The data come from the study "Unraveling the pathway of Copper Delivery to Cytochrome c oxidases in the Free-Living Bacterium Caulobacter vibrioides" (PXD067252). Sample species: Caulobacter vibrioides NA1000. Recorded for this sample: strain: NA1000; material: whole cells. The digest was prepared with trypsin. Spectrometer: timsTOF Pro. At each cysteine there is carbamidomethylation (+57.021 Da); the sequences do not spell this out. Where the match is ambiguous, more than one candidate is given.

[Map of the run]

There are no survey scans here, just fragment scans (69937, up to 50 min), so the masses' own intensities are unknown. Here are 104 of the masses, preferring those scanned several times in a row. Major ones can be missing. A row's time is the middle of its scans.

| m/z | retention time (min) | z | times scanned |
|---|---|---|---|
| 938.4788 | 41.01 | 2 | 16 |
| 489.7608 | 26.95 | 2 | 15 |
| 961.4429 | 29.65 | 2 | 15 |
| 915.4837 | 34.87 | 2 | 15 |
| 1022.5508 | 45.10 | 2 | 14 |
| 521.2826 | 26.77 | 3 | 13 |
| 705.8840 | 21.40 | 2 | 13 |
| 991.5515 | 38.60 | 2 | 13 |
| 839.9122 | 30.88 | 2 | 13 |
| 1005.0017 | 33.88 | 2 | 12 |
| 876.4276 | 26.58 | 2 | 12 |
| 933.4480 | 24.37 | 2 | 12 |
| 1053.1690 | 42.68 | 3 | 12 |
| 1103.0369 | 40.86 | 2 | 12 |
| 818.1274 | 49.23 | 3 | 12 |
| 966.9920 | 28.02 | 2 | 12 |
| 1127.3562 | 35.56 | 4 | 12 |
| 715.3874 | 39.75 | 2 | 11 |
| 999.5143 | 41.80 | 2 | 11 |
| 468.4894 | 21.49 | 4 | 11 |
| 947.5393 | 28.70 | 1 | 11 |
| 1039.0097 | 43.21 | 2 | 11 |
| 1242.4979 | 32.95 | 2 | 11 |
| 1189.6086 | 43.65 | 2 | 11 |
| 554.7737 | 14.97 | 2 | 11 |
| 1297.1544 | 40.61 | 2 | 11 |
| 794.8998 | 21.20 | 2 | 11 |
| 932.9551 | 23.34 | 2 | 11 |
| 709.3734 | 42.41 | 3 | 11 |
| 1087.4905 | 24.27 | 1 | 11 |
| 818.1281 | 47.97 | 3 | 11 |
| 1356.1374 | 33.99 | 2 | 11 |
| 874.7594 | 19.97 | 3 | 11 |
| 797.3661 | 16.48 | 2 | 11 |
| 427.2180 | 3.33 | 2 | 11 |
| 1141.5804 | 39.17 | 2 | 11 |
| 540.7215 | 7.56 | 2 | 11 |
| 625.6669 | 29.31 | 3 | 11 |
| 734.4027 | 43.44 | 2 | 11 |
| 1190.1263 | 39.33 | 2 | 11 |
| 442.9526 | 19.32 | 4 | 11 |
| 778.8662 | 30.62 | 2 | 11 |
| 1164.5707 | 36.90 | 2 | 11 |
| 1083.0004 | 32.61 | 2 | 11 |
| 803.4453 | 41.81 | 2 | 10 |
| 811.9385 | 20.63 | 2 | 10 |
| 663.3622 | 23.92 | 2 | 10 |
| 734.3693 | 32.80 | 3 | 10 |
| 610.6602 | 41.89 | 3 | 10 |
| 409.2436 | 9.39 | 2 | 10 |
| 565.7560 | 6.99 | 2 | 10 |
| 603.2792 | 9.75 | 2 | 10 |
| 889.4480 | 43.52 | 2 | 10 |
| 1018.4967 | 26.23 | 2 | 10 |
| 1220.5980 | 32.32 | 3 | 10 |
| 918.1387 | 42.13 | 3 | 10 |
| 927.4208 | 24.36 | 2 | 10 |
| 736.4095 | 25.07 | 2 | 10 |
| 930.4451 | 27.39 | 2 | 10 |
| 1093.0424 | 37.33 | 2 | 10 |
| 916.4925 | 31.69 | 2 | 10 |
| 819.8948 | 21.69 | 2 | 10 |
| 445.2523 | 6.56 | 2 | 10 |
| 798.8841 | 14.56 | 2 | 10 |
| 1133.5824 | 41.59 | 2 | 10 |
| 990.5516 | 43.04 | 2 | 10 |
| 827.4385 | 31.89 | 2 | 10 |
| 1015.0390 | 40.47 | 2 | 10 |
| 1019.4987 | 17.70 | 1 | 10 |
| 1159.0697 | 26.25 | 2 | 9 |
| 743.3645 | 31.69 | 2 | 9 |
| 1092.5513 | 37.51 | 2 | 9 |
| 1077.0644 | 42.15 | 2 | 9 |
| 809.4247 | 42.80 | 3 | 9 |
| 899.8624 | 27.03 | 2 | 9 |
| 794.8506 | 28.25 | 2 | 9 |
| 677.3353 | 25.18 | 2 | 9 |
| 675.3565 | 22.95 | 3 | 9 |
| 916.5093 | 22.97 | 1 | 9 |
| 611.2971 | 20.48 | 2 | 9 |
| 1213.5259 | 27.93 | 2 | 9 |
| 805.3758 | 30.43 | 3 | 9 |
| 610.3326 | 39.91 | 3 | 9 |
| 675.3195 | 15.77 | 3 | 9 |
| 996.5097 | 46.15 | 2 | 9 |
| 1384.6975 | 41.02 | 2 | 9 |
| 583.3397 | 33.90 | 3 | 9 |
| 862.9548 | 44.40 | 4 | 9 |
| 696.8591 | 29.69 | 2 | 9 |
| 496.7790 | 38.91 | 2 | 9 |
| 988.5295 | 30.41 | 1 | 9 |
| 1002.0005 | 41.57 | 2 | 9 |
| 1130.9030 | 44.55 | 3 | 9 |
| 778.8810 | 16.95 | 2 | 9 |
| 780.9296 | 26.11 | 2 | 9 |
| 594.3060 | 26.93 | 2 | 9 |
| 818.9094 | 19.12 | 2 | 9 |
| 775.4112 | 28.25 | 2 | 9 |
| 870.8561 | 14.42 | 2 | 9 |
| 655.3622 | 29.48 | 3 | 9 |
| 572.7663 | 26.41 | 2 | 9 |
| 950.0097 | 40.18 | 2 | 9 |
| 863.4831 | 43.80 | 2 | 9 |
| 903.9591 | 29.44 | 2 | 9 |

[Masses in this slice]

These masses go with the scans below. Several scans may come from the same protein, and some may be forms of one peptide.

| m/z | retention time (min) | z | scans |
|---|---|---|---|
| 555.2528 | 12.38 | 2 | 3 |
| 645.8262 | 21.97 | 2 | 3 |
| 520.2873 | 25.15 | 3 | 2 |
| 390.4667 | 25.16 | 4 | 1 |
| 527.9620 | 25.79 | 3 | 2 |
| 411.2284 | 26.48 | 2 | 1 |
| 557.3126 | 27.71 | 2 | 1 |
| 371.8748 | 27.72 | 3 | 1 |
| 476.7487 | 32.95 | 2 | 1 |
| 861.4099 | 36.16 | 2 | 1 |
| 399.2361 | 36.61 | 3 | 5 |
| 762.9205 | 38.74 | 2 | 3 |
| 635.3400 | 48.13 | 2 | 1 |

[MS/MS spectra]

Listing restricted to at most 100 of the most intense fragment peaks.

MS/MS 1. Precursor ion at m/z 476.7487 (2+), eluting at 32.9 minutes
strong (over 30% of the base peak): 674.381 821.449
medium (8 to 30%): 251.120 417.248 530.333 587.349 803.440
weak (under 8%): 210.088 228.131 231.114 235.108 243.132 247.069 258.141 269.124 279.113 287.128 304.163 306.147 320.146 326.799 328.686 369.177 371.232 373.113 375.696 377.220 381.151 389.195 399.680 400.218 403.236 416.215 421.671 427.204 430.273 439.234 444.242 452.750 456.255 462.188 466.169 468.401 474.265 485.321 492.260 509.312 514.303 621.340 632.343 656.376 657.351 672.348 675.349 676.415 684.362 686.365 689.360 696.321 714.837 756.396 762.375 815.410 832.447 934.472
Interpretation: MFSGIIER - very strong
From: Riboflavin synthase (CCNA_00930, A0A0H3C6P4)
Labelled peaks: 304.163 = y2, 417.248 = y3, 530.333 = y4, 587.349 = y5, 674.381 = y6, 821.449 = y7, 279.113 = b2, 400.218 = y3-NH3, 656.376 = y6-H2O, 657.351 = y6-NH3, 328.686 = y6-H2O++, 803.440 = y7-H2O, 251.120 = a2, 235.108 = internal FS, 243.132 = internal IE

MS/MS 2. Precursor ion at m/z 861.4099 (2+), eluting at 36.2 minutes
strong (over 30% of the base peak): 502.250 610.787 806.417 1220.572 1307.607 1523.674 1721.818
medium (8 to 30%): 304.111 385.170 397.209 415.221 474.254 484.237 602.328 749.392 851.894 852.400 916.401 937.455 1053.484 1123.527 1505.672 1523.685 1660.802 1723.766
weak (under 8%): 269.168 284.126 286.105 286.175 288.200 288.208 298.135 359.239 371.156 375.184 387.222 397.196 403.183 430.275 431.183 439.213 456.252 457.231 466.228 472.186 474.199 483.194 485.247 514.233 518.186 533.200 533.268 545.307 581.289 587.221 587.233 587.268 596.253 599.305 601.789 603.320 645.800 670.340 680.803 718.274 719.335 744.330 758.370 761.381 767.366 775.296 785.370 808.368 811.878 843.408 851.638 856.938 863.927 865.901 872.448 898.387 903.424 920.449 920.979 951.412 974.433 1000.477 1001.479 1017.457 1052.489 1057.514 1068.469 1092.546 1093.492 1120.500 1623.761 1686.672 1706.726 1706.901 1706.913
Interpretation: VVSESPADMGFGDAAIR - very strong
From: TonB1 protein (tonB1, A0A0H3C912)
Labelled peaks: 288.200 = y2, 359.239 = y3, 430.275 = y4, 545.307 = y5, 602.328 = y6, 749.392 = y7, 806.417 = y8, 937.455 = y9, 1052.489 = y10, 1123.527 = y11, 1220.572 = y12, 610.787 = y12++, 1307.607 = y13, 1523.674 = y15, 811.878 = y16++, 286.175 = b3, 415.221 = b4, 502.250 = b5, 599.305 = b6, 670.340 = b7, 785.370 = b8, 916.401 = b9, 1120.500 = b11, 601.789 = y12-H2O++, 645.800 = y13-NH3++, 1505.672 = y15-H2O, 397.209 = b4-H2O, 484.237 = b5-H2O, 581.289 = b6-H2O, 767.366 = b8-H2O, 898.387 = b9-H2O, 387.222 = a4, 474.254 = a5, 852.400 = prec-H2O++, 1721.818 = prec, 284.126 = internal PAD, 286.105 = internal SES-H2O, 304.111 = internal SES, 371.156 = internal SPAD, 385.170 = internal ESPA, 403.183 = internal VSES, 472.186 = internal PADMG

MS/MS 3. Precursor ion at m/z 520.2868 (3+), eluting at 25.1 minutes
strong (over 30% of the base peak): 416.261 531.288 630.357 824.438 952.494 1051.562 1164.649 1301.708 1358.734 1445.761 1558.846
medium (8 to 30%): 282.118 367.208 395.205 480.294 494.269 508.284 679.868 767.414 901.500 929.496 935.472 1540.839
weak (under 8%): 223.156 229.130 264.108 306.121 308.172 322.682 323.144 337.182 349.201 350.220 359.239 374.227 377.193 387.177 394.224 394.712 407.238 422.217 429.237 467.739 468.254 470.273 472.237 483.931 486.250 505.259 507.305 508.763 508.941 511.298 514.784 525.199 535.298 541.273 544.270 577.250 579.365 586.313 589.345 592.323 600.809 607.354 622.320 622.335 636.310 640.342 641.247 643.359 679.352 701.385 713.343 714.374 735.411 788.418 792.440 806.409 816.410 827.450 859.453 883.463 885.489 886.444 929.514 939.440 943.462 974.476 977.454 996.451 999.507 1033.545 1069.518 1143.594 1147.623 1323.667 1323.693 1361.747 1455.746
Interpretation: LSGHLVQGHVDGLAR - very strong
From: Riboflavin synthase (CCNA_00930, A0A0H3C6P4)
Labelled peaks: 359.239 = y3, 416.261 = y4, 531.288 = y5, 630.357 = y6, 767.414 = y7, 824.438 = y8, 952.494 = y9, 1051.562 = y10, 1164.649 = y11, 1301.708 = y12, 1358.734 = y13, 679.868 = y13++, 1445.761 = y14, 395.205 = b4, 508.284 = b5, 607.354 = b6, 735.411 = b7, 792.440 = b8, 929.496 = b9, 514.784 = b10++, 1143.594 = b11, 600.809 = b12++, 229.130 = y2-NH3, 935.472 = y9-NH3, 1033.545 = y10-H2O, 1147.623 = y11-NH3, 714.374 = y14-H2O++, 377.193 = b4-H2O, 589.345 = b6-H2O, 367.208 = a4, 480.294 = a5, 579.365 = a6, 901.500 = a9, 1558.846 = prec, 264.108 = internal SGH-H2O, 282.118 = internal SGH, 308.172 = internal GHL, 323.144 = internal QGH, 350.220 = internal HLV, 407.238 = internal GHLV, 422.217 = internal VQGH

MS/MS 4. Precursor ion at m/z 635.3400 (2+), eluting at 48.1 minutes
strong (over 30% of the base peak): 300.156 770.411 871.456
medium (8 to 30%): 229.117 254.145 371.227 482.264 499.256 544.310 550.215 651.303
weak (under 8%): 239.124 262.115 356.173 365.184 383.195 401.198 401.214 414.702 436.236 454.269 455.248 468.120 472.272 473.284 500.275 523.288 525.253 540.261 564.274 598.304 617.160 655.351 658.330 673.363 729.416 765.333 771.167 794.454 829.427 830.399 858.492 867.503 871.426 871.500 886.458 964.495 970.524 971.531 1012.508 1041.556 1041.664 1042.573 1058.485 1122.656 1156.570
Interpretation: VEAVTPEAGGALR - very strong
From: Riboflavin synthase (CCNA_00930, A0A0H3C6P4)
Labelled peaks: 473.284 = y5, 544.310 = y6, 673.363 = y7, 770.411 = y8, 871.456 = y9, 436.236 = y9++, 970.524 = y10, 1041.556 = y11, 229.117 = b2, 300.156 = b3, 500.275 = b5, 655.351 = y7-H2O, 482.264 = b5-H2O, 472.272 = a5, 401.198 = internal EAVT

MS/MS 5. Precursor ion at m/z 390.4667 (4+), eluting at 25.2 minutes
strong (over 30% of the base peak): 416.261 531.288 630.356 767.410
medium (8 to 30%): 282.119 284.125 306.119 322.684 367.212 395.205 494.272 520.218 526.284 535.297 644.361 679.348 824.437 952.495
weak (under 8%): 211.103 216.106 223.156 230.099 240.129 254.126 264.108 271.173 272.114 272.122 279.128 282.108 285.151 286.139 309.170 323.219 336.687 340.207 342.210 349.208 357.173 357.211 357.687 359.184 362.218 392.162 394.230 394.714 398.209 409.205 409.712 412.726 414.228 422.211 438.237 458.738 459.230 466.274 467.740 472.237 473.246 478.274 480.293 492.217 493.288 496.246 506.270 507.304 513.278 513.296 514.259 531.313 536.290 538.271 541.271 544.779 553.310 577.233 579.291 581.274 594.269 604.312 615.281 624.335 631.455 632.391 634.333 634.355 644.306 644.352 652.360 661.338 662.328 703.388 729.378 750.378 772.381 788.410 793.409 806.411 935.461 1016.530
Same neutral mass as scan 3, at another charge and at about the same time. Recurring here: that scan's b4, y4, y5, y6, y7, y8 and y9.
Interpretation: LSGHLVQGHVDGLAR - very strong
From: Riboflavin synthase (CCNA_00930, A0A0H3C6P4)
Labelled peaks: 416.261 = y4, 531.288 = y5, 630.356 = y6, 767.410 = y7, 824.437 = y8, 412.726 = y8++, 952.495 = y9, 526.284 = y10++, 395.205 = b4, 342.210 = y3-NH3, 513.278 = y5-H2O, 514.259 = y5-NH3, 935.461 = y9-NH3, 506.270 = b10-NH3++, 264.108 = internal SGH-H2O, 272.122 = internal VDG, 282.119 = internal SGH, 286.139 = internal DGL, 422.211 = internal VQGH, 478.274 = internal HLVQ

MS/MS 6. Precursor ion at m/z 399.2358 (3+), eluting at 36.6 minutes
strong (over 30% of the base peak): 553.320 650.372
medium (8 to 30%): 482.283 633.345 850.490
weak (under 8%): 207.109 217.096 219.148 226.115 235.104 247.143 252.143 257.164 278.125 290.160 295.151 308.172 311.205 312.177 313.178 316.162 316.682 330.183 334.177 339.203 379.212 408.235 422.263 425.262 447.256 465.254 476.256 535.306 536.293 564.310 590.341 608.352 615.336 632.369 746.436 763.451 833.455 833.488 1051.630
Interpretation: VVFSLPAGLHR - very strong
From: Riboflavin synthase (CCNA_00930, A0A0H3C6P4)
Labelled peaks: 312.177 = y2, 425.262 = y3, 482.283 = y4, 553.320 = y5, 650.372 = y6, 763.451 = y7, 850.490 = y8, 295.151 = y2-NH3, 408.235 = y3-NH3, 465.254 = y4-NH3, 536.293 = y5-NH3, 633.345 = y6-NH3, 746.436 = y7-NH3, 833.455 = y8-NH3, 219.148 = internal VF-CO, 247.143 = internal VF, 308.172 = internal GLH, 334.177 = internal VFS, 339.203 = internal LPAG, 447.256 = internal VFSL

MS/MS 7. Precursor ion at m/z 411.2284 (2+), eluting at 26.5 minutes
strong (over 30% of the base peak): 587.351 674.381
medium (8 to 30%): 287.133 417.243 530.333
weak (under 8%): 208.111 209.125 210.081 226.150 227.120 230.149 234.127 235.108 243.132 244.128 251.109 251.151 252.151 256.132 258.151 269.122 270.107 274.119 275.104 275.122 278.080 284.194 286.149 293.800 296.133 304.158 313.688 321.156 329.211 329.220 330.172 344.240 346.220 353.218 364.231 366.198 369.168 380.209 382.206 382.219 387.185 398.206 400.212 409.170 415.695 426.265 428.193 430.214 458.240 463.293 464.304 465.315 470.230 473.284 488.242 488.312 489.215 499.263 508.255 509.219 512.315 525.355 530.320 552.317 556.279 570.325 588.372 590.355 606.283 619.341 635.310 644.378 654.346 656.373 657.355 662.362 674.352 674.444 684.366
Against scan 1, the neutral mass is about 131.04 Da lighter. Recurring here: that scan's y2, y3, y4, y5 and y6.
Interpretation: FSGIIER - very strong
From: Riboflavin synthase (CCNA_00930, A0A0H3C6P4)
Labelled peaks: 304.158 = y2, 417.243 = y3, 530.333 = y4, 587.351 = y5, 674.381 = y6, 235.108 = b2, 286.149 = y2-H2O, 287.133 = y2-NH3, 400.212 = y3-NH3, 512.315 = y4-H2O, 570.325 = y5-NH3, 656.373 = y6-H2O, 657.355 = y6-NH3, 274.119 = b3-H2O, 243.132 = internal IE, 284.194 = internal GII

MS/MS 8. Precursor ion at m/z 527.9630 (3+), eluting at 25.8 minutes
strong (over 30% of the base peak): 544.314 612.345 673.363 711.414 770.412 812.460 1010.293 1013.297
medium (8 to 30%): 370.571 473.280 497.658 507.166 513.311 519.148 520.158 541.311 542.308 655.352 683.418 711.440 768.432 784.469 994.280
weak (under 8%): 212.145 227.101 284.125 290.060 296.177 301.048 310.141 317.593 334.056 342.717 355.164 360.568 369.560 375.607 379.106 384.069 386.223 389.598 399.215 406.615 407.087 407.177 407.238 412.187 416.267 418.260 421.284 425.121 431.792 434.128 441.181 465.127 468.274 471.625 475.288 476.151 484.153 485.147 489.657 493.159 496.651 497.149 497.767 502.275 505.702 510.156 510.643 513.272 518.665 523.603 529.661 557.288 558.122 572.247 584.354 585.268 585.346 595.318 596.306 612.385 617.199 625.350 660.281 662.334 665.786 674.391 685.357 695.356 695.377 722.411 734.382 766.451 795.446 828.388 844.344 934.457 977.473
Against scan 4, this peptide measures about 312.20 Da heavier. The peaks in common include scan 4's y5, y6, y7 and y8. Moved by the same mass: that scan's b2 to 541.311 (b5 here), b3 to 612.345 (b6 here), b5 to 812.460 (b8 here).
Interpretation: VGRVEAVTPEAGGALR - very strong
From: Riboflavin synthase (CCNA_00930, A0A0H3C6P4)
Labelled peaks: 416.267 = y4, 473.280 = y5, 544.314 = y6, 673.363 = y7, 770.412 = y8, 541.311 = b5, 612.345 = b6, 711.414 = b7, 812.460 = b8, 655.352 = y7-H2O, 296.177 = b3-NH3, 595.318 = b6-NH3, 795.446 = b8-NH3, 695.377 = b15-H2O++, 513.311 = a5, 584.354 = a6, 683.418 = a7, 784.469 = a8

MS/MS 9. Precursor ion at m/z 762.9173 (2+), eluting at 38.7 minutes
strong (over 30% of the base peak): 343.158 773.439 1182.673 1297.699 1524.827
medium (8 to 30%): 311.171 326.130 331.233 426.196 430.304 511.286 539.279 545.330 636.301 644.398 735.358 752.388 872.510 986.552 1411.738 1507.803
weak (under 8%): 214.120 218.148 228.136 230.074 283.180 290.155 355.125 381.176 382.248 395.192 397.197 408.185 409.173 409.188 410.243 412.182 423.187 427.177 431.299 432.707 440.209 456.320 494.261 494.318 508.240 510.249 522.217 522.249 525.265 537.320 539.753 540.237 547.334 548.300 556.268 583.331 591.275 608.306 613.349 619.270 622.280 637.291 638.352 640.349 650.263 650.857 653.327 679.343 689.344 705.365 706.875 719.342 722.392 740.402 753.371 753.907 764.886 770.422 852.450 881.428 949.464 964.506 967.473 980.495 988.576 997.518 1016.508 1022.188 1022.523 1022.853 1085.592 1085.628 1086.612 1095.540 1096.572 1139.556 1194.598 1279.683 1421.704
Interpretation: LNDPVNVEVDVLAK - very strong
From: Riboflavin synthase (CCNA_00930, A0A0H3C6P4)
Labelled peaks: 218.148 = y2, 331.233 = y3, 430.304 = y4, 545.330 = y5, 644.398 = y6, 773.439 = y7, 872.510 = y8, 986.552 = y9, 1085.628 = y10, 1182.673 = y11, 1297.699 = y12, 1411.738 = y13, 228.136 = b2, 343.158 = b3, 440.209 = b4, 539.279 = b5, 653.327 = b6, 752.388 = b7, 881.428 = b8, 980.495 = b9, 1095.540 = b10, 1194.598 = b11, 583.331 = y11-NH3++, 1279.683 = y12-H2O, 640.349 = y12-H2O++, 326.130 = b3-NH3, 423.187 = b4-NH3, 522.249 = b5-NH3, 636.301 = b6-NH3, 735.358 = b7-NH3, 511.286 = a5, 753.907 = prec-H2O++, 1524.827 = prec, 214.120 = internal VN, 311.171 = internal PVN, 426.196 = internal NDPV, 638.352 = internal PVNVEV

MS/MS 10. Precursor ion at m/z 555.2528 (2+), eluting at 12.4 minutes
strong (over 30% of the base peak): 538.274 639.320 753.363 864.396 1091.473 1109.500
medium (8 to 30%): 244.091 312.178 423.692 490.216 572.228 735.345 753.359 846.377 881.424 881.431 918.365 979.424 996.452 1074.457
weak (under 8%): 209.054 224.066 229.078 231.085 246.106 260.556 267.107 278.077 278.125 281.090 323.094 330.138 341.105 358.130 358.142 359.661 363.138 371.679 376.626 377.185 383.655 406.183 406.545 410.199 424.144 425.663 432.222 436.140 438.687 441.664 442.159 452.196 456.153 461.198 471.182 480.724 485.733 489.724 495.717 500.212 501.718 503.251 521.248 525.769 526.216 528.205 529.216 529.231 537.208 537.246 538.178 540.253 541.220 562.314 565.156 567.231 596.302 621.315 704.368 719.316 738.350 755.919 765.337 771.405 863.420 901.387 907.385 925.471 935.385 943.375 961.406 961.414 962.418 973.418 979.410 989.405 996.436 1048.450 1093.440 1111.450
Interpretation: [+42.0106]-ADQNTPEHR - very strong
From: TonB1 protein (tonB1, A0A0H3C912)
Labelled peaks: 312.178 = y2, 538.274 = y4, 639.320 = y5, 753.363 = y6, 377.185 = y6++, 881.424 = y7, 996.452 = y8, 229.078 = b2, 471.182 = b4, 572.228 = b5, 935.385 = b8, 521.248 = y4-NH3, 621.315 = y5-H2O, 735.345 = y6-H2O, 863.420 = y7-H2O, 864.396 = y7-NH3, 979.424 = y8-NH3, 489.724 = y8-H2O++, 490.216 = y8-NH3++, 918.365 = b8-NH3, 907.385 = a8, 1109.500 = prec, 244.091 = internal DQ, 267.107 = internal EH

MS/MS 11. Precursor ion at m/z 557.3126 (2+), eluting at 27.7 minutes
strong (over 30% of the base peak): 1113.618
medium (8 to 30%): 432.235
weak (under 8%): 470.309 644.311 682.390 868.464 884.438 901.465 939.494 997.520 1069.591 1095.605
Interpretation: VITRPDWAR - very strong
From: TonB1 protein (tonB1, A0A0H3C912)
Labelled peaks: 432.235 = y3, 644.311 = y5, 901.465 = y7, 470.309 = b4, 682.390 = b6, 868.464 = b7, 939.494 = b8, 884.438 = y7-NH3, 997.520 = y8-NH3, 1113.618 = prec

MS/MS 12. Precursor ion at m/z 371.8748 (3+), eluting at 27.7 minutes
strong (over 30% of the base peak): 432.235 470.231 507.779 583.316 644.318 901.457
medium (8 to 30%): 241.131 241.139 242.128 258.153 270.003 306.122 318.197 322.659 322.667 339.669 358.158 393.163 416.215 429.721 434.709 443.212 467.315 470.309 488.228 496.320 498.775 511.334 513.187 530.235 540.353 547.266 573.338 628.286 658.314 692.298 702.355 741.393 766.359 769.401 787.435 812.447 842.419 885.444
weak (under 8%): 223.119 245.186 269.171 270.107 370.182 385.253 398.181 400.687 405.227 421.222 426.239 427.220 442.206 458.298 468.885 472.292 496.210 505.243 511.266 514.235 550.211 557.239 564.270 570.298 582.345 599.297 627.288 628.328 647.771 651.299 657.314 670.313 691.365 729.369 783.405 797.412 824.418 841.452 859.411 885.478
Same neutral mass as scan 11, at another charge and at about the same time. Recurring here: that scan's b4, y3, y5 and y7.
Interpretation: VITRPDWAR - strong
From: TonB1 protein (tonB1, A0A0H3C912)
Labelled peaks: 432.235 = y3, 547.266 = y4, 644.318 = y5, 322.659 = y5++, 901.457 = y7, 507.779 = y8++, 470.309 = b4, 530.235 = y4-NH3, 627.288 = y5-NH3, 783.405 = y6-NH3, 498.775 = y8-H2O++

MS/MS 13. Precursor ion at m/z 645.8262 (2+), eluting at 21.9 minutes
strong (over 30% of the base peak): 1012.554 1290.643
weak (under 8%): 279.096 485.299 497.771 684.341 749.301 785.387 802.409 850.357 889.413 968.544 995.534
Interpretation: YDPLTSEGPRR - strong
From: TonB1 protein (tonB1, A0A0H3C912)
Labelled peaks: 485.299 = y4, 802.409 = y7, 1012.554 = y9, 279.096 = b2, 684.341 = y6-NH3, 785.387 = y7-NH3, 995.534 = y9-NH3, 497.771 = y9-H2O++, 1290.643 = prec

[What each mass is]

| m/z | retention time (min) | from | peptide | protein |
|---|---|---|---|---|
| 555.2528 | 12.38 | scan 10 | [+42.0106]-ADQNTPEHR | tonB1 |
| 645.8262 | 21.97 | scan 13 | YDPLTSEGPRR | tonB1 |
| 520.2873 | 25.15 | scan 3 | LSGHLVQGHVDGLAR | Riboflavin synthase (A0A0H3C6P4) |
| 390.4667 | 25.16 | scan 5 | LSGHLVQGHVDGLAR | Riboflavin synthase (A0A0H3C6P4) |
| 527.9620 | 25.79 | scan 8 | VGRVEAVTPEAGGALR | Riboflavin synthase (A0A0H3C6P4) |
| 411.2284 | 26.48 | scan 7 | FSGIIER | Riboflavin synthase (A0A0H3C6P4) |
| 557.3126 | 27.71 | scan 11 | VITRPDWAR | tonB1 |
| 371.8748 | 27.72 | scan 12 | VITRPDWAR | tonB1 |
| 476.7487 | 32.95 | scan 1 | MFSGIIER | Riboflavin synthase (A0A0H3C6P4) |
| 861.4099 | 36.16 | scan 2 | VVSESPADMGFGDAAIR | tonB1 |
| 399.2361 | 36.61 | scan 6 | VVFSLPAGLHR | Riboflavin synthase (A0A0H3C6P4) |
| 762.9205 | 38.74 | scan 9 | LNDPVNVEVDVLAK | Riboflavin synthase (A0A0H3C6P4) |
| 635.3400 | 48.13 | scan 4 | VEAVTPEAGGALR | Riboflavin synthase (A0A0H3C6P4) |

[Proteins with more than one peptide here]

- Scans 1, 3, 4, 5, 6, 7, 8 and 9: 7 peptides of Riboflavin synthase (CCNA_00930, A0A0H3C6P4). These scans cover residues 1-24, 93-107, 120-130 and 180-193 of its 205 residues.
- Scans 2, 10, 11, 12 and 13: 4 peptides of TonB1 protein (tonB1, A0A0H3C912). These scans cover residues 2-10, 12-22, 146-154 and 195-211 of its 243 residues.